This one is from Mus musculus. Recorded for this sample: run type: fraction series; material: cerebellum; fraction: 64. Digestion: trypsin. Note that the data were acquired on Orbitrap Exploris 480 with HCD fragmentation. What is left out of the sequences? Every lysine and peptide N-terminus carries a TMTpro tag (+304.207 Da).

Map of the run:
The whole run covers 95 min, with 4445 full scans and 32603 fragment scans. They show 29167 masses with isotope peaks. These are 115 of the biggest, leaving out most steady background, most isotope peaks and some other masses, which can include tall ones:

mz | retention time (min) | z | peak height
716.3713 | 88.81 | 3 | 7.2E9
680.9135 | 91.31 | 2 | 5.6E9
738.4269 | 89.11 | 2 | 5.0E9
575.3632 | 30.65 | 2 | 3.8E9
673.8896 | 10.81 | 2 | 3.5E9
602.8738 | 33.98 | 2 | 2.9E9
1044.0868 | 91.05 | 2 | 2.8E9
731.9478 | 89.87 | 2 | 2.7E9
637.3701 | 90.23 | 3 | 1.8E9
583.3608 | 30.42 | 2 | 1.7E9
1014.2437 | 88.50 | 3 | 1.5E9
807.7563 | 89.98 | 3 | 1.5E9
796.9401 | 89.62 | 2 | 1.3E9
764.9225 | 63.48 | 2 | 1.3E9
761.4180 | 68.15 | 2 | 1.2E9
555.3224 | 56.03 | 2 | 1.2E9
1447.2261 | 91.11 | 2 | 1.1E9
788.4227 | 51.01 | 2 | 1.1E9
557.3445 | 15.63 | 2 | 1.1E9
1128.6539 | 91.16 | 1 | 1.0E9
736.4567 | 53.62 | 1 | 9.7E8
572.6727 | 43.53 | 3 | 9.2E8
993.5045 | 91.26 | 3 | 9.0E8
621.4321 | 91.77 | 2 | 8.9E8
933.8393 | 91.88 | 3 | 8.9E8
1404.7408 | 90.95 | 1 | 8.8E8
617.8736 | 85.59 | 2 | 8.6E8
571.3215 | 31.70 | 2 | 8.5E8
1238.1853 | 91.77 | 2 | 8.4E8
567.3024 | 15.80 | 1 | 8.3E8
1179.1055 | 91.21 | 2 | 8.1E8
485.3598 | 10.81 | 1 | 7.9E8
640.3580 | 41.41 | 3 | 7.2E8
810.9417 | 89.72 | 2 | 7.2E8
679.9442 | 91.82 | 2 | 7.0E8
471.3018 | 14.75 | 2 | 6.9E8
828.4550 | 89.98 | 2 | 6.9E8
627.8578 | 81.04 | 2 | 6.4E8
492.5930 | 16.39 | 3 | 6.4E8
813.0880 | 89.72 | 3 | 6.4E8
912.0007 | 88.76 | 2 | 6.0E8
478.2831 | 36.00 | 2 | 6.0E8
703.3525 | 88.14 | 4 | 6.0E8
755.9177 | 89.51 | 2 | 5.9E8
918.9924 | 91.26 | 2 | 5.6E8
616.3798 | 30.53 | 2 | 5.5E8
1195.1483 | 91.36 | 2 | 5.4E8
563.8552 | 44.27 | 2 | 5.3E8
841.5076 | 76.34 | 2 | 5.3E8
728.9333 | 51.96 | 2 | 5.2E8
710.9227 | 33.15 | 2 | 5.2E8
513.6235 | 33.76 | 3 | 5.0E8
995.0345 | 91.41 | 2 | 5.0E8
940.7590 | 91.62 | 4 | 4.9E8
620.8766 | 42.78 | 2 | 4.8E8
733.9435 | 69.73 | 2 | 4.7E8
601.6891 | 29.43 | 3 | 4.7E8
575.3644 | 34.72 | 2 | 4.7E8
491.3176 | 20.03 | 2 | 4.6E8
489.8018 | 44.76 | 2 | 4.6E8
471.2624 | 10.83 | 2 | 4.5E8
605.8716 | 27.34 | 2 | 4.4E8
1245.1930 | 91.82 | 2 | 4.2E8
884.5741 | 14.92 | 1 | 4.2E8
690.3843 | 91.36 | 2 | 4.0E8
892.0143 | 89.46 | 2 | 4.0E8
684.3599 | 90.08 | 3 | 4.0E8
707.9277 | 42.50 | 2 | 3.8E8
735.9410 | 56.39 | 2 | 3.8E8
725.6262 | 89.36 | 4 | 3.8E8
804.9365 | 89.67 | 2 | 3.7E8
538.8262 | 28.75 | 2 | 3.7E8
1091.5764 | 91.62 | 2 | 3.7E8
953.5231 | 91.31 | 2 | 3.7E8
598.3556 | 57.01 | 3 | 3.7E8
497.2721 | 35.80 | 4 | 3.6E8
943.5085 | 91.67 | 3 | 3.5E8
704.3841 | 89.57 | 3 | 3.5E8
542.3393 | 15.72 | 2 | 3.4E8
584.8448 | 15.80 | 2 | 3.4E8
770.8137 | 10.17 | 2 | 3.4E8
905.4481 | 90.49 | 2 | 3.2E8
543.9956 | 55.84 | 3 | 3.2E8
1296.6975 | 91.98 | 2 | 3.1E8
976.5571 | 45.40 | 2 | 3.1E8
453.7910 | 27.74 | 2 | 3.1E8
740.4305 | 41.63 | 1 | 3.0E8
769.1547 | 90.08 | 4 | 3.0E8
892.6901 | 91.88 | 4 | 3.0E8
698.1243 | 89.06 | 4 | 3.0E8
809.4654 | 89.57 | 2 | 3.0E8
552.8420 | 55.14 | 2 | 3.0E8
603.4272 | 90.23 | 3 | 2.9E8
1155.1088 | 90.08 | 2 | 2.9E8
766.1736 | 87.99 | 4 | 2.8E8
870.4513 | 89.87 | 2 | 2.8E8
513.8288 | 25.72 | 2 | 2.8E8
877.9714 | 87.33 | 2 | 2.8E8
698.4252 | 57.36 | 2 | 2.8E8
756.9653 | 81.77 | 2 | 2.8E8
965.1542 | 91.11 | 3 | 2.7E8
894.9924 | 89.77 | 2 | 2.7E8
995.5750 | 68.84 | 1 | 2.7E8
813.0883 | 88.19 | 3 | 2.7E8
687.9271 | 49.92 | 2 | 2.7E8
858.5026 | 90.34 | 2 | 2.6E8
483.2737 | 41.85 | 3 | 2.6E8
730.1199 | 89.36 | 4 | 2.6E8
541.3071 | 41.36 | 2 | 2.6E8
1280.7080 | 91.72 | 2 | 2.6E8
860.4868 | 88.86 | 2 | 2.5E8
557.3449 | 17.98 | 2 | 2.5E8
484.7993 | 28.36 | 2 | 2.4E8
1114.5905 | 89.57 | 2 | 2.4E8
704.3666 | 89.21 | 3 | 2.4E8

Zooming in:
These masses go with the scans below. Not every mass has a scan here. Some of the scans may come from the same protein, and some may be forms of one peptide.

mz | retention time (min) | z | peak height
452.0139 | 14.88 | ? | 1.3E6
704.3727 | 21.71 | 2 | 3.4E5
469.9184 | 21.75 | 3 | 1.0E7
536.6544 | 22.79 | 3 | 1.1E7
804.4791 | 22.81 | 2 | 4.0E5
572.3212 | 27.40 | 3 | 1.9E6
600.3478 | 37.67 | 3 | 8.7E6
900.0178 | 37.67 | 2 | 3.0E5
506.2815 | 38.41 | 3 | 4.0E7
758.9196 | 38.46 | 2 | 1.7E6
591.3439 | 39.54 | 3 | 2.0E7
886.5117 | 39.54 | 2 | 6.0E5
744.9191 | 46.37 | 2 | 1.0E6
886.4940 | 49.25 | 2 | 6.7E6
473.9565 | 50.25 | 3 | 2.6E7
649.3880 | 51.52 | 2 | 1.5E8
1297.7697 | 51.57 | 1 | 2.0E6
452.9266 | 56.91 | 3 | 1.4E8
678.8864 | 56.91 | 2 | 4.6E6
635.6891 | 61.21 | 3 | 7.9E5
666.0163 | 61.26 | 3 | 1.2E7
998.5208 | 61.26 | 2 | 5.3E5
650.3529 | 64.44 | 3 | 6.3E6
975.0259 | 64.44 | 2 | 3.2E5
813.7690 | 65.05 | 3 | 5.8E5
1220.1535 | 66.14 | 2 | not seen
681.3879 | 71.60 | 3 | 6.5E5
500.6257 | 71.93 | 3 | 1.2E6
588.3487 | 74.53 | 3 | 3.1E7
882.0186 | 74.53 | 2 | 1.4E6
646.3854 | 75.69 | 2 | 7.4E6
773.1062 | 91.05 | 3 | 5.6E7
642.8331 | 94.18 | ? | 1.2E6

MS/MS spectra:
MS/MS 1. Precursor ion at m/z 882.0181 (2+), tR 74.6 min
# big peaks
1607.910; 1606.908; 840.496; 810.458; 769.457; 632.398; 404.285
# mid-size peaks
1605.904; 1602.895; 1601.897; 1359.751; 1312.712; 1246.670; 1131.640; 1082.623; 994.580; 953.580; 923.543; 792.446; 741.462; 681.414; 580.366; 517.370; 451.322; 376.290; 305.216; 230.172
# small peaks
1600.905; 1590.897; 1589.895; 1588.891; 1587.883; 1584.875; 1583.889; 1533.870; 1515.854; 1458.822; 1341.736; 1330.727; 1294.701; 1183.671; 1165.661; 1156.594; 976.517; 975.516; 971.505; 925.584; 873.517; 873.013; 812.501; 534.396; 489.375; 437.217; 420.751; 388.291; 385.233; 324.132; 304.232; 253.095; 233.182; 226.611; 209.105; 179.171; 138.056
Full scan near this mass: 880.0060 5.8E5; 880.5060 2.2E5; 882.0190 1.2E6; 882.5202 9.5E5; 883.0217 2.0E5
Sequences that fit:
- VIDHAIETEK (secure)
Protein: Spectrin beta chain, erythrocytic (Sptb, P15508)
Identified fragments: 451.322 = y1+, 580.366 = y2+, 681.414 = y3+, 810.458 = y4+, 923.543 = y5+, 994.580 = y6+, 1131.640 = y7+, 1246.670 = y8+, 1359.751 = y9+, 404.285 = b1+, 517.370 = b2+, 632.398 = b3+, 769.457 = b4+, 840.496 = b5+, 420.751 = b5++, 953.580 = b6+, 1082.623 = b7+, 1183.671 = b8+, 1312.712 = b9+, 792.446 = y4-H2O+, 1341.736 = y9-H2O+, 1165.661 = b8-H2O+, 1294.701 = b9-H2O+, 376.290 = a1+, 489.375 = a2+, 741.462 = a4+, 812.501 = a5+, 925.584 = a6+, 873.013 = prec-H2O++, 209.105 = internal-HA, 253.095 = internal-DH, 324.132 = internal-DHA, 437.217 = internal-IDHA, 305.216 = whole tag, 873.517 = prec-H2O++ M+1

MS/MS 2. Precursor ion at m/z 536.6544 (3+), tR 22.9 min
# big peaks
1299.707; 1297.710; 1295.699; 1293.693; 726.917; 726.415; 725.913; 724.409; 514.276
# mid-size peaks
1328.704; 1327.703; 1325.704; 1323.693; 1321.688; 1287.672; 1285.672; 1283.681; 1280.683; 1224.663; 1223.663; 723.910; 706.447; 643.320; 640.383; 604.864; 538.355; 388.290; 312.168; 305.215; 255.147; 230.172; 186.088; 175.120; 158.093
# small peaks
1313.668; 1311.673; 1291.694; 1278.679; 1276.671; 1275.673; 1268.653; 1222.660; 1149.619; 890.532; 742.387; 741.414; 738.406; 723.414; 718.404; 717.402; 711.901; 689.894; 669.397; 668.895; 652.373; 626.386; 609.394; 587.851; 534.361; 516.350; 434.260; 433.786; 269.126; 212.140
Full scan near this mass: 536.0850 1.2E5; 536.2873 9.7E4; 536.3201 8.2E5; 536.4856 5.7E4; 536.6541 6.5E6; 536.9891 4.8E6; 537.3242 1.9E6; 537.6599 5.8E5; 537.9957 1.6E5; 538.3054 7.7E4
Sequences that fit:
- EKVEGGAGPR (secure)
Protein: MAP kinase-activating death domain protein (Madd, Q80U28)
Identified fragments: 175.120 = y1+, 514.276 = y6+, 643.320 = y7+, 742.387 = y8+, 587.851 = y9++, 434.260 = b1+, 433.786 = b2++, 604.864 = b6++, 640.383 = b7++, 668.895 = b8++, 158.093 = y1-NH3+, 255.147 = y2-NH3+, 312.168 = y3-NH3+, 305.215 = whole tag, 669.397 = b8++ M+1

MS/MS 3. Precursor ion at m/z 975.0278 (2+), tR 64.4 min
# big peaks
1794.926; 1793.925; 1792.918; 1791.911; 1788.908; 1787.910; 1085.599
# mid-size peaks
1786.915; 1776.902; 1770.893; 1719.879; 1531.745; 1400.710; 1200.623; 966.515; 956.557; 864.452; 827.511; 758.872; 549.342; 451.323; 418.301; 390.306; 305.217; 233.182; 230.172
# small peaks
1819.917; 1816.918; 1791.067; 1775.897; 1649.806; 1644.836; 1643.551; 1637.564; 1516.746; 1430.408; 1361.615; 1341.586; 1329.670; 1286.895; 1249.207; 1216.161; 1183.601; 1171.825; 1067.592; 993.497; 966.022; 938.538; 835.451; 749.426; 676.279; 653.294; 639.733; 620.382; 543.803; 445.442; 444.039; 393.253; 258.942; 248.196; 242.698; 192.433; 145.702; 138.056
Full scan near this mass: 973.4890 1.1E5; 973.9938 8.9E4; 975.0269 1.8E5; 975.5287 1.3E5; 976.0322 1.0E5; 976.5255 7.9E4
Sequences that fit:
- LMAEDEEGYRK (secure)
Protein: SWI/SNF-related matrix-associated actin-dependent regulator of chromatin subfamily A member 2 (Smarca2, Q6DIC0) (or a close relative)
Identified fragments: 451.323 = y1+, 827.511 = y4+, 956.557 = y5+, 1085.599 = y6+, 1200.623 = y7+, 1329.670 = y8+, 1400.710 = y9+, 1531.745 = y10+, 418.301 = b1+, 549.342 = b2+, 620.382 = b3+, 749.426 = b4+, 864.452 = b5+, 993.497 = b6+, 938.538 = y5-H2O+, 1067.592 = y6-H2O+, 1183.601 = y7-NH3+, 390.306 = a1+, 966.022 = prec-H2O++, 966.515 = prec-NH3++, 305.217 = whole tag

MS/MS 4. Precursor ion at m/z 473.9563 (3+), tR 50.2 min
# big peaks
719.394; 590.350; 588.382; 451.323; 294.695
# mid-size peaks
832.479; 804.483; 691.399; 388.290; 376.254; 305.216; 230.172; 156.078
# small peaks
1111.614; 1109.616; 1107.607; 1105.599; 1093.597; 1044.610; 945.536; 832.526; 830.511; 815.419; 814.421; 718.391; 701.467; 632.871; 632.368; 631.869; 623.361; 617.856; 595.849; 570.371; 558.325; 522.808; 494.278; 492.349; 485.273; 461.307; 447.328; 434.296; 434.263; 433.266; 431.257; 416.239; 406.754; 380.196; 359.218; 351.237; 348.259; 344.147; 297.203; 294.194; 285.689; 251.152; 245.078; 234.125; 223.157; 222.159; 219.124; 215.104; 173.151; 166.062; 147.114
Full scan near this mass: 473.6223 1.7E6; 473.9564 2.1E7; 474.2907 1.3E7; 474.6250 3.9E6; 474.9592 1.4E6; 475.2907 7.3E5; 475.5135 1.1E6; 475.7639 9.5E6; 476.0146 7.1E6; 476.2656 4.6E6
Sequences that fit:
- AVDELHK (secure)
Protein: Nucleoprotein TPR (Tpr, F6ZDS4)
Identified fragments: 451.323 = y1+, 588.382 = y2+, 294.695 = y2++, 701.467 = y3+, 351.237 = y3++, 830.511 = y4+, 945.536 = y5+, 1044.610 = y6+, 522.808 = y6++, 376.254 = b1+, 590.350 = b3+, 719.394 = b4+, 832.479 = b5+, 485.273 = b6++, 434.296 = y1-NH3+, 570.371 = y2-H2O+, 406.754 = y4-H2O++, 348.259 = a1+, 447.328 = a2+, 691.399 = a4+, 804.483 = a5+, 215.104 = internal-VD, 223.157 = internal-LH-CO, 245.078 = internal-DE, 251.152 = internal-LH, 344.147 = internal-VDE, 380.196 = internal-ELH, 305.216 = whole tag

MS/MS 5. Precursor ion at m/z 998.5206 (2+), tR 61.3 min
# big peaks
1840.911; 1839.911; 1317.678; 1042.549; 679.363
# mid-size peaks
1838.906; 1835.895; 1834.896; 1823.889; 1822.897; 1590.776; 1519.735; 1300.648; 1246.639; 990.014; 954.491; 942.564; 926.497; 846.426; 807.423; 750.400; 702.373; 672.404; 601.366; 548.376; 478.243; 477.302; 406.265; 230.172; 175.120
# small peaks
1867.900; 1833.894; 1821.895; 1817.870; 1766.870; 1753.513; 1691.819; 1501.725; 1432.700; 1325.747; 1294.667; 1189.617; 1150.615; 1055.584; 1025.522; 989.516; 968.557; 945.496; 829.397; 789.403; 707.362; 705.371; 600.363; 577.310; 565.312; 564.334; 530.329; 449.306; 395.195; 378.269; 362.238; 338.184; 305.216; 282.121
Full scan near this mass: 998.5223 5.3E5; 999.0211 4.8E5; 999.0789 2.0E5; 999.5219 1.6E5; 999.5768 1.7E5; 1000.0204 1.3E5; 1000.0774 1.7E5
Sequences that fit:
- TASDAGFPVGSHVQYR (secure)
Protein: Seizure 6-like protein 2 (Sez6l2, Q4V9Z5)
Identified fragments: 175.120 = y1+, 338.184 = y2+, 565.312 = y4+, 702.373 = y5+, 789.403 = y6+, 846.426 = y7+, 945.496 = y8+, 1042.549 = y9+, 1189.617 = y10+, 1246.639 = y11+, 1317.678 = y12+, 1432.700 = y13+, 1519.735 = y14+, 1590.776 = y15+, 406.265 = b1+, 477.302 = b2+, 564.334 = b3+, 679.363 = b4+, 750.400 = b5+, 807.423 = b6+, 954.491 = b7+, 1150.615 = b9+, 1294.667 = b11+, 829.397 = y7-NH3+, 1025.522 = y9-NH3+, 1300.648 = y12-NH3+, 1501.725 = y14-H2O+, 707.362 = b12-H2O++, 378.269 = a1+, 449.306 = a2+, 926.497 = a7+, 989.516 = prec-H2O++, 990.014 = prec-NH3++, 282.121 = internal-GSH, 478.243 = internal-PVGSH, 577.310 = internal-PVGSHV, 305.216 = whole tag
Likely also present: GPAAAPGAASPPAEPK/2 at m/z 999.08, with 530.329 = b3+, 548.376 = y2+, 601.366 = b4+, 672.404 = b5+, 942.564 = y6+, 968.557 = b9+, 1055.584 = b10+, 1325.747 = y11+

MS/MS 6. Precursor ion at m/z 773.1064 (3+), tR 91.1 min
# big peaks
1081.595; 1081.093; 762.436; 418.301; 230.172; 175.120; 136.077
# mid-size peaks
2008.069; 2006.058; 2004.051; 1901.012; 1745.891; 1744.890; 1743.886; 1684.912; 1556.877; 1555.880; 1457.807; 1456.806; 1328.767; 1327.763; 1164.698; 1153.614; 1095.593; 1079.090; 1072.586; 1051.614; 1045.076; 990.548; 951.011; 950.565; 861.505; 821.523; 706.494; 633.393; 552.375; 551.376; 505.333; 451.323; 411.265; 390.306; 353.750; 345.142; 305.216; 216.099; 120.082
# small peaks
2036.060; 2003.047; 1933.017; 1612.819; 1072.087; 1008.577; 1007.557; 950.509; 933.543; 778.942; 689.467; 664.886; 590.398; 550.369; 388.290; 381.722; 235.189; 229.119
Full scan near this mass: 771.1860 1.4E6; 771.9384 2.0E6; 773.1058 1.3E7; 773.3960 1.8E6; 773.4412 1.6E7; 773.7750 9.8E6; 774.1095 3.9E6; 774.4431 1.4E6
Sequences that fit:
- LSQEVEYLTEDVKR (secure)
Protein: Nucleoprotein TPR (Tpr, F6ZDS4)
Identified fragments: 175.120 = y1+, 706.494 = y3+, 353.750 = y3++, 821.523 = y4+, 411.265 = y4++, 950.565 = y5+, 1051.614 = y6+, 1164.698 = y7+, 1327.763 = y8+, 1456.806 = y9+, 1555.880 = y10+, 1684.912 = y11+, 950.509 = y13++, 418.301 = b1+, 505.333 = b2+, 633.393 = b3+, 762.436 = b4+, 861.505 = b5+, 990.548 = b6+, 1153.614 = b7+, 590.398 = y2-NH3+, 689.467 = y3-NH3+, 933.543 = y5-NH3+, 390.306 = a1+, 216.099 = internal-SQ, 229.119 = internal-EV, 345.142 = internal-SQE, 136.077 = Y immonium, 305.216 = whole tag, 1328.767 = y8+ M+1, 1457.807 = y9+ M+1, 1556.877 = y10+ M+1

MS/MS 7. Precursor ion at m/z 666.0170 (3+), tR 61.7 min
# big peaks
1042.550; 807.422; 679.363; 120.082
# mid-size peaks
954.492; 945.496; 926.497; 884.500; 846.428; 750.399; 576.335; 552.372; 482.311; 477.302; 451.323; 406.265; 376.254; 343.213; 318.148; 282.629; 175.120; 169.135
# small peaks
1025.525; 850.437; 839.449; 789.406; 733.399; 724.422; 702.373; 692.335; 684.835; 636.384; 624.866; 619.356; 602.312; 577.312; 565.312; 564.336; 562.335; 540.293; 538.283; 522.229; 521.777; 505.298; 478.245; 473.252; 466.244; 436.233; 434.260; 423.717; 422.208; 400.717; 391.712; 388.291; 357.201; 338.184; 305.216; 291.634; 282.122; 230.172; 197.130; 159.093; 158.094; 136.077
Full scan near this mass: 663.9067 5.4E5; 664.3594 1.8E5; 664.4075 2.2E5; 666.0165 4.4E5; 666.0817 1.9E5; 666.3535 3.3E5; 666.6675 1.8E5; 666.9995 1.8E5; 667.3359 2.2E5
The same neutral mass as scan 5, at another charge and at about the same time. Shared peaks include scan 5's y1+, y2+, y4+, y5+, y6+, y7+, y8+ and y9+.
Sequences that fit:
- TASDAGFPVGSHVQYR (secure)
Protein: Seizure 6-like protein 2 (Sez6l2, Q4V9Z5)
Identified fragments: 175.120 = y1+, 338.184 = y2+, 466.244 = y3+, 565.312 = y4+, 702.373 = y5+, 789.406 = y6+, 846.428 = y7+, 423.717 = y7++, 945.496 = y8+, 473.252 = y8++, 1042.550 = y9+, 521.777 = y9++, 406.265 = b1+, 477.302 = b2+, 564.336 = b3+, 679.363 = b4+, 750.399 = b5+, 807.422 = b6+, 954.492 = b7+, 158.094 = y1-NH3+, 1025.525 = y9-NH3+, 926.497 = a7+, 169.135 = internal-PV-CO, 197.130 = internal-PV, 282.122 = internal-GSH, 478.245 = internal-PVGSH, 577.312 = internal-PVGSHV, 120.082 = F immonium, 136.077 = Y immonium, 305.216 = whole tag

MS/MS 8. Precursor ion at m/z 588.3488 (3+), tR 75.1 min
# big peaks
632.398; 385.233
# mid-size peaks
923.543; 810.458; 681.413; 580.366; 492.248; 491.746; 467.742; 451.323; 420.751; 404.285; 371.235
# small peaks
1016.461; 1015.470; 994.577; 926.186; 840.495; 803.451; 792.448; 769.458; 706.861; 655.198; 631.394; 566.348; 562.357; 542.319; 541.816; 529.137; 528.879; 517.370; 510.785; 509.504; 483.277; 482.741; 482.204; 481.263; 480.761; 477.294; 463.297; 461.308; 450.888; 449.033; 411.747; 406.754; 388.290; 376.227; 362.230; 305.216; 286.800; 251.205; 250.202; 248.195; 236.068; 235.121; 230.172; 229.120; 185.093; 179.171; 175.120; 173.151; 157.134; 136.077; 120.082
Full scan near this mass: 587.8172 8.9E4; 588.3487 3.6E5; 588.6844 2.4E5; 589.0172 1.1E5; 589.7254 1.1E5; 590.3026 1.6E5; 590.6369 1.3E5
The same neutral mass as scan 1, at another charge and at about the same time. Recurring here: scan 1's b5+, b5++, y1+, y2+, y3+, y4+, y5+ and y6+.
Sequences that fit:
- VIDHAIETEK (secure)
Protein: Spectrin beta chain, erythrocytic (Sptb, P15508)
Identified fragments: 451.323 = y1+, 580.366 = y2+, 681.413 = y3+, 810.458 = y4+, 923.543 = y5+, 994.577 = y6+, 404.285 = b1+, 517.370 = b2+, 632.398 = b3+, 769.458 = b4+, 385.233 = b4++, 840.495 = b5+, 420.751 = b5++, 477.294 = b6++, 541.816 = b7++, 562.357 = y2-H2O+, 792.448 = y4-H2O+, 376.227 = b4-H2O++, 411.747 = b5-H2O++, 229.120 = internal-ID, 305.216 = whole tag, 542.319 = b7++ M+1

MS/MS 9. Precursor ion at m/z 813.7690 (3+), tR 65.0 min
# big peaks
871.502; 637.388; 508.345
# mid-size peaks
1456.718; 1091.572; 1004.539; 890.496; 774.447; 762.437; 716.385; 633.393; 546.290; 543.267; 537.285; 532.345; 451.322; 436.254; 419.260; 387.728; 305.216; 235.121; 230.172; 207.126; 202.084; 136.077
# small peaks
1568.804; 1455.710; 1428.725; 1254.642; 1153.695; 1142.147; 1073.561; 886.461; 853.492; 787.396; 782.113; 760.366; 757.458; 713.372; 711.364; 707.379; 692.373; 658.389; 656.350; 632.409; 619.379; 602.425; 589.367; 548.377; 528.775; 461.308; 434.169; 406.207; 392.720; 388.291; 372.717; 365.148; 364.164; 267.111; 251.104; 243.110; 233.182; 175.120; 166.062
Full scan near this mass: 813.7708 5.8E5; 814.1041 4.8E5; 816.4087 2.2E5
Sequences that fit:
- NLTEQNSYSNIPHEGK (secure)
Protein: Constitutive coactivator of PPAR-gamma-like protein 1 (FAM120A, Q6A0A9)
Identified fragments: 451.322 = y1+, 508.345 = y2+, 637.388 = y3+, 774.447 = y4+, 387.728 = y4++, 871.502 = y5+, 436.254 = y5++, 419.260 = b1+, 532.345 = b2+, 633.393 = b3+, 762.437 = b4+, 890.496 = b5+, 1004.539 = b6+, 1091.572 = b7+, 1254.642 = b8+, 1455.710 = b10+, 1568.804 = b11+, 619.379 = y3-H2O+, 853.492 = y5-H2O+, 1073.561 = b7-H2O+, 202.084 = internal-NS, 207.126 = internal-PH-CO, 235.121 = internal-PH, 243.110 = internal-QN, 251.104 = internal-SY, 267.111 = internal-HE, 364.164 = internal-PHE, 365.148 = internal-NSY, 136.077 = Y immonium, 305.216 = whole tag, 1456.718 = b10+ M+1

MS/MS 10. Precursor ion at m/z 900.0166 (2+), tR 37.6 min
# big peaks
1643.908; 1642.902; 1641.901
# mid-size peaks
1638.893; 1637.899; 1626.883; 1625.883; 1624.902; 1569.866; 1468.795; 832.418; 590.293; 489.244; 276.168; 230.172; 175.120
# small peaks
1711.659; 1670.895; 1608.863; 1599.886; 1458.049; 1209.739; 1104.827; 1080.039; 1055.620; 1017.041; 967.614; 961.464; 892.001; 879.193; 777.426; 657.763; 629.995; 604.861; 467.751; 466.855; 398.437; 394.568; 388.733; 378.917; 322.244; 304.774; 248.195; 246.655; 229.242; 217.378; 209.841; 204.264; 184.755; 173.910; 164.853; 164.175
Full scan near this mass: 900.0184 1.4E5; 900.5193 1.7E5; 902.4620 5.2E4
Sequences that fit:
- TKELETAQDR (secure)
Protein: Nucleoprotein TPR (Tpr, F6ZDS4)
Identified fragments: 175.120 = y1+, 489.244 = y4+, 590.293 = y5+, 832.418 = y7+, 961.464 = y8+, 967.614 = b3+, 1209.739 = b5+, 1624.902 = b9+

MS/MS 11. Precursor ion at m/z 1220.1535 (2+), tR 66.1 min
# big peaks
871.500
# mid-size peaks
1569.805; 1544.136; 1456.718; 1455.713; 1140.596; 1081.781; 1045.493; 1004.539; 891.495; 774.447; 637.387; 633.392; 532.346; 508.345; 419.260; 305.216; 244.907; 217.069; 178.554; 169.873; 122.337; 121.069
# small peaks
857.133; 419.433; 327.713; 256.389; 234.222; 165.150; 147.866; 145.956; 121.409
The same neutral mass as scan 9, in a different charge state. Shared peaks include that scan's b2+, b3+, b6+, b10+, y2+, y3+, y4+ and y5+.
Sequences that fit:
- NLTEQNSYSNIPHEGK (secure)
Protein: Constitutive coactivator of PPAR-gamma-like protein 1 (FAM120A, Q6A0A9)
Identified fragments: 508.345 = y2+, 637.387 = y3+, 774.447 = y4+, 871.500 = y5+, 419.260 = b1+, 532.346 = b2+, 633.392 = b3+, 1004.539 = b6+, 1455.713 = b10+, 305.216 = whole tag, 1456.718 = b10+ M+1

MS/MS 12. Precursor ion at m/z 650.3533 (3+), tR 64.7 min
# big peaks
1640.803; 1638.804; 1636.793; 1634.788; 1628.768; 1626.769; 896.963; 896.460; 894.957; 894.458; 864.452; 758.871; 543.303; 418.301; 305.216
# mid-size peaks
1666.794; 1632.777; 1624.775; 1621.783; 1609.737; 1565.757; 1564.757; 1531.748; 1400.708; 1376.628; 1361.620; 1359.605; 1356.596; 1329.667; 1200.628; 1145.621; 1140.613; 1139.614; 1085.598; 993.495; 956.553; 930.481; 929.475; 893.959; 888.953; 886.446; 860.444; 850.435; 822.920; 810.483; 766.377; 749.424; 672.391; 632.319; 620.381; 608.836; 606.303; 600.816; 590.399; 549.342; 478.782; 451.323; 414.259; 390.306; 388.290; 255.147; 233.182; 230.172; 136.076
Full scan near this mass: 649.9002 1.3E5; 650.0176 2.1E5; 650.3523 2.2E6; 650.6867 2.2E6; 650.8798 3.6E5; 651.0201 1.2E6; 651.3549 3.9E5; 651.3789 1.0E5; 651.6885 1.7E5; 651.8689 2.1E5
The same neutral mass as scan 3, in a different charge state and at about the same time. The peaks in common include scan 3's b6+, y1+, y5+, y6+, y7+, y8+, y9+ and y10+.
Sequences that fit:
- LMAEDEEGYRK (secure)
Protein: SWI/SNF-related matrix-associated actin-dependent regulator of chromatin subfamily A member 2 (Smarca2, Q6DIC0) (or a close relative)
Identified fragments: 451.323 = y1+, 414.259 = y4++, 956.553 = y5+, 478.782 = y5++, 1085.598 = y6+, 543.303 = y6++, 1200.628 = y7+, 600.816 = y7++, 1329.667 = y8+, 1400.708 = y9+, 1531.748 = y10+, 766.377 = y10++, 418.301 = b1+, 549.342 = b2+, 620.381 = b3+, 749.424 = b4+, 864.452 = b5+, 993.495 = b6+, 590.399 = y2-NH3+, 810.483 = y4-NH3+, 390.306 = a1+, 136.076 = Y immonium, 305.216 = whole tag

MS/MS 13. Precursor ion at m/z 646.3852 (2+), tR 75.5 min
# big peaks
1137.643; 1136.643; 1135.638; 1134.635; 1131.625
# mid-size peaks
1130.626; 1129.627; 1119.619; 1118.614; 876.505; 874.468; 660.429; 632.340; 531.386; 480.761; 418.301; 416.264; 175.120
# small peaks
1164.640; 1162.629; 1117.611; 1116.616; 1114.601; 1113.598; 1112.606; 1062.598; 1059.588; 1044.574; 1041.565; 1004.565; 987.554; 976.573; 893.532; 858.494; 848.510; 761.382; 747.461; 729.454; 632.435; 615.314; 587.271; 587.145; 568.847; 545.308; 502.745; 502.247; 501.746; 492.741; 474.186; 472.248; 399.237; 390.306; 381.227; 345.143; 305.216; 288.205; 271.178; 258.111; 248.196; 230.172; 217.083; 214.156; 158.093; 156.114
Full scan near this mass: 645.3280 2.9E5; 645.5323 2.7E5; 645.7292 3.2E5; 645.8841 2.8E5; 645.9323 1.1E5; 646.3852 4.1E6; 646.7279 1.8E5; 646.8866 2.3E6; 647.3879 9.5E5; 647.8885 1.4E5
Sequences that fit:
- LLESEQLR (secure)
Protein: MAP kinase-activating death domain protein (Madd, Q80U28)
Identified fragments: 175.120 = y1+, 288.205 = y2+, 416.264 = y3+, 545.308 = y4+, 632.340 = y5+, 761.382 = y6+, 874.468 = y7+, 418.301 = b1+, 531.386 = b2+, 660.429 = b3+, 747.461 = b4+, 876.505 = b5+, 1004.565 = b6+, 158.093 = y1-NH3+, 271.178 = y2-NH3+, 399.237 = y3-NH3+, 615.314 = y5-NH3+, 729.454 = b4-H2O+, 858.494 = b5-H2O+, 390.306 = a1+, 632.435 = a3+, 848.510 = a5+, 976.573 = a6+, 345.143 = internal-SEQ, 474.186 = internal-ESEQ, 305.216 = whole tag

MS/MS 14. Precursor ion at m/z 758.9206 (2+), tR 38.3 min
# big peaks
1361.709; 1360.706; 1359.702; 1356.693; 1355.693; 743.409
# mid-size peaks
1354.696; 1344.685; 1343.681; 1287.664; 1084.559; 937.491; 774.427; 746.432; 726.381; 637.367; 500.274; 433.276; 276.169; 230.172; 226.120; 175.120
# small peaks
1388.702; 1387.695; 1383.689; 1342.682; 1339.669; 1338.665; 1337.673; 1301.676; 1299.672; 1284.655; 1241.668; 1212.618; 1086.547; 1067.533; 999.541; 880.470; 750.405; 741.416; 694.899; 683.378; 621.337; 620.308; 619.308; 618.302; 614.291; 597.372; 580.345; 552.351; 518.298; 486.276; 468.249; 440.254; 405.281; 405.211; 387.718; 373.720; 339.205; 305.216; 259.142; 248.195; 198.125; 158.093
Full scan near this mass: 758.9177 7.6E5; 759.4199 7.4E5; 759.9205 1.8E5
Sequences that fit:
- QFGHPQIETR (secure)
Protein: Spectrin beta chain, erythrocytic (Sptb, P15508)
Identified fragments: 175.120 = y1+, 276.169 = y2+, 405.211 = y3+, 518.298 = y4+, 743.409 = y6+, 880.470 = y7+, 937.491 = y8+, 1084.559 = y9+, 433.276 = b1+, 580.345 = b2+, 637.367 = b3+, 774.427 = b4+, 999.541 = b6+, 500.274 = b6++, 1241.668 = b8+, 621.337 = b8++, 158.093 = y1-NH3+, 259.142 = y2-NH3+, 726.381 = y6-NH3+, 1067.533 = y9-NH3+, 405.281 = a1+, 552.351 = a2+, 746.432 = a4+, 750.405 = prec-NH3++, 339.205 = internal-PQI, 468.249 = internal-PQIE, 305.216 = whole tag

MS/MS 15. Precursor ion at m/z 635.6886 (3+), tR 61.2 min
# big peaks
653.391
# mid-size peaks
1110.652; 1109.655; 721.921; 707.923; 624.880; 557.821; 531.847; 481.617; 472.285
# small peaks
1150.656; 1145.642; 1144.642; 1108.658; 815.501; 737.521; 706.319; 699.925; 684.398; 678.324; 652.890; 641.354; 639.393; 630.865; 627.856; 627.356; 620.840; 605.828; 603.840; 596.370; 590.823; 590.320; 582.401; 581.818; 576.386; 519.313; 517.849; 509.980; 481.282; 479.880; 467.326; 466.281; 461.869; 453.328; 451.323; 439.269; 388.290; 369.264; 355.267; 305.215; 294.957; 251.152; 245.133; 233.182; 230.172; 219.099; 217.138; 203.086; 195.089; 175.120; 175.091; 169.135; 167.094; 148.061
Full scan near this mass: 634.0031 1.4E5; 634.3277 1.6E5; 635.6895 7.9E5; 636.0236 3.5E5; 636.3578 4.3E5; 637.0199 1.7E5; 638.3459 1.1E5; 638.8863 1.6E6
Sequences that fit:
- KPVEEGGHLMAE (secure)
Protein: Radial spoke head protein 3 homolog A (Rsph3a, Q3UFY4) (or a close relative)
Identified fragments: 148.061 = y1+, 219.099 = y2+, 737.521 = b1+, 369.264 = b1++, 467.326 = b3++, 531.847 = b4++, 596.370 = b5++, 624.880 = b6++, 653.391 = b7++, 721.921 = b8++, 305.215 = whole tag

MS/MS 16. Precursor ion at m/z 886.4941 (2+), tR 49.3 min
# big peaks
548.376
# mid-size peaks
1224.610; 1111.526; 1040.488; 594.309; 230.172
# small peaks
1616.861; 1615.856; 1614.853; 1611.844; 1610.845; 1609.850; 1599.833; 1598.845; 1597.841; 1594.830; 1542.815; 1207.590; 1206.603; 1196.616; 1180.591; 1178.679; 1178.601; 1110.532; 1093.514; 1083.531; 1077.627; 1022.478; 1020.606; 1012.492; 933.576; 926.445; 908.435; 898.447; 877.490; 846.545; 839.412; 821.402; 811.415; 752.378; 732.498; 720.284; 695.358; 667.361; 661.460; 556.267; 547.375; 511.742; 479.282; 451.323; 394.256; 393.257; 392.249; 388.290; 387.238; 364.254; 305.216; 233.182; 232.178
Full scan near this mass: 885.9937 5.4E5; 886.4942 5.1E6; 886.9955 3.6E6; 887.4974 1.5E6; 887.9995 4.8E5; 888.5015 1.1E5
Sequences that fit:
- SSDTGSSNALPK (secure)
Protein: Swi5-dependent recombination DNA repair protein 1 homolog (Sfr1, Q8BP27)
Identified fragments: 451.323 = y1+, 548.376 = y2+, 661.460 = y3+, 732.498 = y4+, 846.545 = y5+, 933.576 = y6+, 1020.606 = y7+, 1077.627 = y8+, 1178.679 = y9+, 392.249 = b1+, 479.282 = b2+, 594.309 = b3+, 695.358 = b4+, 752.378 = b5+, 839.412 = b6+, 926.445 = b7+, 1040.488 = b8+, 1111.526 = b9+, 1224.610 = b10+, 821.402 = b6-H2O+, 908.435 = b7-H2O+, 1022.478 = b8-H2O+, 1093.514 = b9-H2O+, 1206.603 = b10-H2O+, 1207.590 = b10-NH3+, 364.254 = a1+, 667.361 = a4+, 811.415 = a6+, 898.447 = a7+, 1012.492 = a8+, 1083.531 = a9+, 1196.616 = a10+, 877.490 = prec-H2O++, 305.216 = whole tag

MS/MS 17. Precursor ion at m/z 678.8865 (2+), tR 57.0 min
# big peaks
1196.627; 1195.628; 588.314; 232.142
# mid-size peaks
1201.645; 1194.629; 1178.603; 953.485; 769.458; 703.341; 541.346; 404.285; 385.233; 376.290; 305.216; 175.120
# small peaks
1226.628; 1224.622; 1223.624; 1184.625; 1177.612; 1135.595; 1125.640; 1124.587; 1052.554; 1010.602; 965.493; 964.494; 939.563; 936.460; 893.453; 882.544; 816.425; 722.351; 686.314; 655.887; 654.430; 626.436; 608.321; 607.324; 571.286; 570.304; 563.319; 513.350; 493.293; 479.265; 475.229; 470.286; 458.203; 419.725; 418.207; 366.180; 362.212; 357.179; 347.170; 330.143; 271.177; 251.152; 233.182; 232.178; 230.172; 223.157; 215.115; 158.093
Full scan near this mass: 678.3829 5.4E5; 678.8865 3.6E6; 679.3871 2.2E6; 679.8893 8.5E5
Sequences that fit:
- VHIDIGADGR (secure)
Protein: Heterogeneous nuclear ribonucleoprotein H3 (Hnrnph3, D3Z3N4)
Identified fragments: 175.120 = y1+, 232.142 = y2+, 347.170 = y3+, 418.207 = y4+, 475.229 = y5+, 588.314 = y6+, 703.341 = y7+, 816.425 = y8+, 953.485 = y9+, 404.285 = b1+, 541.346 = b2+, 654.430 = b3+, 769.458 = b4+, 882.544 = b5+, 939.563 = b6+, 470.286 = b6++, 1010.602 = b7+, 1125.640 = b8+, 563.319 = b8++, 158.093 = y1-NH3+, 215.115 = y2-NH3+, 330.143 = y3-NH3+, 458.203 = y5-NH3+, 570.304 = y6-H2O+, 571.286 = y6-NH3+, 686.314 = y7-NH3+, 936.460 = y9-NH3+, 376.290 = a1+, 513.350 = a2+, 626.436 = a3+, 223.157 = internal-HI-CO, 251.152 = internal-HI, 357.179 = internal-DIGA, 366.180 = internal-HID, 479.265 = internal-HIDI, 305.216 = whole tag

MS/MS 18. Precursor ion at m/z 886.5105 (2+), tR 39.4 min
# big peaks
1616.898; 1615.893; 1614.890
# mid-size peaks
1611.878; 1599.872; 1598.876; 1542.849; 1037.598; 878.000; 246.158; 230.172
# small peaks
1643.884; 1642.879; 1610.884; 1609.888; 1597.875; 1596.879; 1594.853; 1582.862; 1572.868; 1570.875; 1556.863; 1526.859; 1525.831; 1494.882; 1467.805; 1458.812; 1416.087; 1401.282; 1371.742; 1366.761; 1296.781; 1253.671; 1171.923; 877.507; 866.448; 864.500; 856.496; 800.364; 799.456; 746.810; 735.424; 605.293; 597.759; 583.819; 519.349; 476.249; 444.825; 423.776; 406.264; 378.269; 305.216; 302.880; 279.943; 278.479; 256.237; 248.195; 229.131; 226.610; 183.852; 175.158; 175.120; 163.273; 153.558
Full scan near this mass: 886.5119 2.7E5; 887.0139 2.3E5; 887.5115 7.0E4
Sequences that fit:
- TLSEKETEAR (secure)
Protein: Nucleoprotein TPR (Tpr, F6ZDS4)
Identified fragments: 175.120 = y1+, 246.158 = y2+, 476.249 = y4+, 605.293 = y5+, 1037.598 = y6+, 583.819 = y7++, 1253.671 = y8+, 1366.761 = y9+, 406.264 = b1+, 519.349 = b2+, 735.424 = b4+, 1296.781 = b6+, 1526.859 = b8+, 799.456 = b9++, 229.131 = y2-NH3+, 378.269 = a1+, 877.507 = prec-H2O++, 878.000 = prec-NH3++, 305.216 = whole tag

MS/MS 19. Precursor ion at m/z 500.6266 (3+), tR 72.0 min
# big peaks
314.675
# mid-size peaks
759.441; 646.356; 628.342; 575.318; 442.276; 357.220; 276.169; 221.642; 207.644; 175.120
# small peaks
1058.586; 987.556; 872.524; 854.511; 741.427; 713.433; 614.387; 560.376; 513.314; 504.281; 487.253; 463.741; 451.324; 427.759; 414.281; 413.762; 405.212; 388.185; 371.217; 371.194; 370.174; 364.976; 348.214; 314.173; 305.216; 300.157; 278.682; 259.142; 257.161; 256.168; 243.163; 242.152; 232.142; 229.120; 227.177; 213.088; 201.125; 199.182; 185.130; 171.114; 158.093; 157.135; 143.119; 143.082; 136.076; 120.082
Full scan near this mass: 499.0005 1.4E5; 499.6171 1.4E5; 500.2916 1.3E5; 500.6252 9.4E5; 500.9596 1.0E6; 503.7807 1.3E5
Sequences that fit:
- HADILAAVETR (secure)
Protein: F-box only protein 28 (Fbxo28, Q8BIG4)
Identified fragments: 175.120 = y1+, 276.169 = y2+, 405.212 = y3+, 504.281 = y4+, 575.318 = y5+, 646.356 = y6+, 759.441 = y7+, 872.524 = y8+, 987.556 = y9+, 1058.586 = y10+, 442.276 = b1+, 221.642 = b1++, 513.314 = b2+, 257.161 = b2++, 628.342 = b3+, 314.675 = b3++, 741.427 = b4+, 371.217 = b4++, 854.511 = b5+, 427.759 = b5++, 158.093 = y1-NH3+, 259.142 = y2-NH3+, 388.185 = y3-NH3+, 487.253 = y4-NH3+, 414.281 = a1+, 713.433 = a4+, 143.082 = internal-AA, 143.119 = internal-AV-CO, 157.135 = internal-LA-CO, 171.114 = internal-AV, 185.130 = internal-LA, 199.182 = internal-IL-CO, 201.125 = internal-DI-CO, 227.177 = internal-IL, 229.120 = internal-DI, 242.152 = internal-AAV, 256.168 = internal-LAA, 300.157 = internal-ADI, 371.194 = internal-AAVE, 305.216 = whole tag

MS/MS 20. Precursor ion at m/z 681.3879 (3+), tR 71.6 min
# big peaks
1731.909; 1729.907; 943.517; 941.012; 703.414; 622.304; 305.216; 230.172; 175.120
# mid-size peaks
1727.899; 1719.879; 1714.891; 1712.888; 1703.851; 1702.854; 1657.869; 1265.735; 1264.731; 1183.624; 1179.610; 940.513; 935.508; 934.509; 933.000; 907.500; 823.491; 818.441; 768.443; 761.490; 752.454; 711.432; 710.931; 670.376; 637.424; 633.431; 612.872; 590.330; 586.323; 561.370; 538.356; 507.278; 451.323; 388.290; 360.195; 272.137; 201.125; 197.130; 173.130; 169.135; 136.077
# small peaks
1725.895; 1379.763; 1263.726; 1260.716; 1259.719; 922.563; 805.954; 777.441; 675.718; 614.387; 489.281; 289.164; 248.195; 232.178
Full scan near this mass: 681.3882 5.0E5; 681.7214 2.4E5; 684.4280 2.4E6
Sequences that fit:
- SDDLGKDLTTVNR (secure)
Protein: Spectrin beta chain, erythrocytic (Sptb, P15508)
Identified fragments: 175.120 = y1+, 289.164 = y2+, 489.281 = y4+, 590.330 = y5+, 703.414 = y6+, 818.441 = y7+, 710.931 = y10++, 768.443 = y11++, 507.278 = b2+, 622.304 = b3+, 670.376 = b7++, 777.441 = b9++, 272.137 = y2-NH3+, 675.718 = prec-NH3+++, 305.216 = whole tag, 711.432 = y10++ M+1

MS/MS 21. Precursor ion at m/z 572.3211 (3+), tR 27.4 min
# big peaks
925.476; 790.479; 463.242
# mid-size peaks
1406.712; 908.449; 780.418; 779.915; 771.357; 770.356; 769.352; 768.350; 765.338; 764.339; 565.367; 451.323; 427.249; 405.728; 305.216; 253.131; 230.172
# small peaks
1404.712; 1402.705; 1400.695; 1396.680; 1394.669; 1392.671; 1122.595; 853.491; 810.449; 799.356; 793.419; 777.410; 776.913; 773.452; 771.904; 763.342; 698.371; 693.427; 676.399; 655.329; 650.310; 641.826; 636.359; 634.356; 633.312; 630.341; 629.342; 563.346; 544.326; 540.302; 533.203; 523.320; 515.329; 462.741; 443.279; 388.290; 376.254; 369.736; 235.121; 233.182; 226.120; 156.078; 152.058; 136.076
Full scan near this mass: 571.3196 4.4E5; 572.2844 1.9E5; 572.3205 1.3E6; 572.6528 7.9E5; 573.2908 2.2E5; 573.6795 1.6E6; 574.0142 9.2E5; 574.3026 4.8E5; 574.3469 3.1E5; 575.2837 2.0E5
Sequences that fit:
- ARYDDPQNK (secure)
Protein: Ankyrin repeat domain 34A (Ankrd34a, B2RW11)
Identified fragments: 451.323 = y1+, 565.367 = y2+, 693.427 = y3+, 790.479 = y4+, 376.254 = b1+, 810.449 = b4+, 405.728 = b4++, 925.476 = b5+, 463.242 = b5++, 676.399 = y3-NH3+, 773.452 = y4-NH3+, 515.329 = b2-NH3+, 793.419 = b4-NH3+, 908.449 = b5-NH3+, 226.120 = internal-PQ, 136.076 = Y immonium, 305.216 = whole tag

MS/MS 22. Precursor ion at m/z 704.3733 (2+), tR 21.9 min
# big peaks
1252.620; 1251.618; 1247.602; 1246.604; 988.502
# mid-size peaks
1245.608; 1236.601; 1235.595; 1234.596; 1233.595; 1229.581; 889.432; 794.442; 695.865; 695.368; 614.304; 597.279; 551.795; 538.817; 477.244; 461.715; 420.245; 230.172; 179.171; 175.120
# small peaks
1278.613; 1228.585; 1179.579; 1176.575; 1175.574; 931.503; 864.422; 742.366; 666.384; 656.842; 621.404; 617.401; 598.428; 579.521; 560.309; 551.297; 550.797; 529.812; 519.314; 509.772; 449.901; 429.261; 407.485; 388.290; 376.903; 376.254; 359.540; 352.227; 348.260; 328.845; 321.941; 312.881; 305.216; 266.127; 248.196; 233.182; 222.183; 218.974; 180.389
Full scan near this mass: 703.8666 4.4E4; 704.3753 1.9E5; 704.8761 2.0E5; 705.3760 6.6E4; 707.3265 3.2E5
Sequences that fit:
- DVFQHSQSR (secure)
Protein: Constitutive coactivator of PPAR-gamma-like protein 1 (FAM120A, Q6A0A9)
Identified fragments: 175.120 = y1+, 477.244 = y4+, 614.304 = y5+, 742.366 = y6+, 889.432 = y7+, 988.502 = y8+, 420.245 = b1+, 519.314 = b2+, 666.384 = b3+, 794.442 = b4+, 931.503 = b5+, 509.772 = b6++, 597.279 = y5-NH3+, 695.368 = prec-H2O++, 695.865 = prec-NH3++, 305.216 = whole tag

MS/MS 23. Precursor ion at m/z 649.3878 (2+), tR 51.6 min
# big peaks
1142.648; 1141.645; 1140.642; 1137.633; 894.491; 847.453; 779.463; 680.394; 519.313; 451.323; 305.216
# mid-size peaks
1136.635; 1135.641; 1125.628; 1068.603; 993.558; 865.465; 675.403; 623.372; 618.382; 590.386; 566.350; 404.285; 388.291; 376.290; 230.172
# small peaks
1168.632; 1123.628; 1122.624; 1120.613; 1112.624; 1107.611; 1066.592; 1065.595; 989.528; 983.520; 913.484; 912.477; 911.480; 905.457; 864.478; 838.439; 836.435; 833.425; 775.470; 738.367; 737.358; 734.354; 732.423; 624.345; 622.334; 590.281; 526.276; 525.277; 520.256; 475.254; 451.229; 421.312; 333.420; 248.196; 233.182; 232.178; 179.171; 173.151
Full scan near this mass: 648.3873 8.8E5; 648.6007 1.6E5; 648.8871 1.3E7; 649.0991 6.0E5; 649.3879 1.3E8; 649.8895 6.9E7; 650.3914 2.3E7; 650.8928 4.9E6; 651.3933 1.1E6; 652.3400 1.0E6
Sequences that fit:
- VDVGGDK (secure)
Protein: Cystatin-B (Cstb, Q62426)
Identified fragments: 451.323 = y1+, 566.350 = y2+, 623.372 = y3+, 680.394 = y4+, 779.463 = y5+, 894.491 = y6+, 404.285 = b1+, 519.313 = b2+, 618.382 = b3+, 675.403 = b4+, 732.423 = b5+, 847.453 = b6+, 376.290 = a1+, 590.386 = a3+, 305.216 = whole tag

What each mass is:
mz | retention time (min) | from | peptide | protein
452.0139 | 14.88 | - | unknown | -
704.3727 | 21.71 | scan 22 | DVFQHSQSR | FAM120A
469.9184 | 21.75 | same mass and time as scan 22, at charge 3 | DVFQHSQSR | FAM120A
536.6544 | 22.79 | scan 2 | EKVEGGAGPR | Madd
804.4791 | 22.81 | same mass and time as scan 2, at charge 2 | EKVEGGAGPR | Madd
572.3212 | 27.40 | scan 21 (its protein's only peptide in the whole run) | ARYDDPQNK | Ankrd34a (rests on one peptide)
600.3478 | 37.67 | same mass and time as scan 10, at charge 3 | TKELETAQDR | Tpr
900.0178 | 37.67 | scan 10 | TKELETAQDR | Tpr
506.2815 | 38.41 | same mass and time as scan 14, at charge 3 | QFGHPQIETR | Sptb
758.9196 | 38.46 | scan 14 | QFGHPQIETR | Sptb
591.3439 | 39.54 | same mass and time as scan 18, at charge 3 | TLSEKETEAR | Tpr
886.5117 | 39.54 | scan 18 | TLSEKETEAR | Tpr
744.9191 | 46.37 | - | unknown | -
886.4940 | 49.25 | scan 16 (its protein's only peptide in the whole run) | SSDTGSSNALPK | Sfr1 (rests on one peptide)
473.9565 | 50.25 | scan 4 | AVDELHK | Tpr
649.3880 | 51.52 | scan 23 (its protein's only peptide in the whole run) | VDVGGDK | Cstb (rests on one peptide)
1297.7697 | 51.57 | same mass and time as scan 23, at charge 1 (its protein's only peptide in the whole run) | VDVGGDK | Cstb (rests on one peptide)
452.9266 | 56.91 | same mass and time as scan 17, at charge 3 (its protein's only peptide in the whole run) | VHIDIGADGR | Hnrnph3 (rests on one peptide)
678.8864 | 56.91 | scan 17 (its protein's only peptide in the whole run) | VHIDIGADGR | Hnrnph3 (rests on one peptide)
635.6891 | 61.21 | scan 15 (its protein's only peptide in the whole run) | KPVEEGGHLMAE | Rsph3a (or a close relative) (rests on one peptide)
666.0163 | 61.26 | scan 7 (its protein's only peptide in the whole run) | TASDAGFPVGSHVQYR | Sez6l2 (rests on one peptide)
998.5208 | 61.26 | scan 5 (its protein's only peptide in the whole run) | TASDAGFPVGSHVQYR | Sez6l2 (rests on one peptide)
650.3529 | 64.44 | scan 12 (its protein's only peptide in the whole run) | LMAEDEEGYRK | Smarca2 (or a close relative) (rests on one peptide)
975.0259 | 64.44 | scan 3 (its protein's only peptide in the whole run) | LMAEDEEGYRK | Smarca2 (or a close relative) (rests on one peptide)
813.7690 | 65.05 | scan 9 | NLTEQNSYSNIPHEGK | FAM120A
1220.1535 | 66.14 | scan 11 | NLTEQNSYSNIPHEGK | FAM120A
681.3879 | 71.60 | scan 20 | SDDLGKDLTTVNR | Sptb
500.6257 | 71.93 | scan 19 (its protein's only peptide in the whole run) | HADILAAVETR | Fbxo28 (rests on one peptide)
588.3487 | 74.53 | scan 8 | VIDHAIETEK | Sptb
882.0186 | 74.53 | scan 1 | VIDHAIETEK | Sptb
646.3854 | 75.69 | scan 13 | LLESEQLR | Madd
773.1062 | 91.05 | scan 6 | LSQEVEYLTEDVKR | Tpr
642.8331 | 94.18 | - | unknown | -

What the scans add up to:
- Scans 1, 8, 14 and 20: 3 peptides of Spectrin beta chain, erythrocytic (Sptb, P15508). These scans cover residues 293-302, 700-709 and 1396-1408 of its 2128 residues.
- Scans 2 and 13: 2 peptides of MAP kinase-activating death domain protein (Madd, Q80U28). These scans cover residues 107-116 and 968-975 of its 1577 residues.
- Scans 4, 6, 10 and 18: 4 peptides of Nucleoprotein TPR (Tpr, F6ZDS4). These scans cover residues 170-179, 208-221, 380-386 and 1577-1586 of its 2431 residues.
- Scans 9, 11 and 22: 2 peptides of Constitutive coactivator of PPAR-gamma-like protein 1 (FAM120A, Q6A0A9). These scans cover residues 305-313 and 409-424 of its 1112 residues.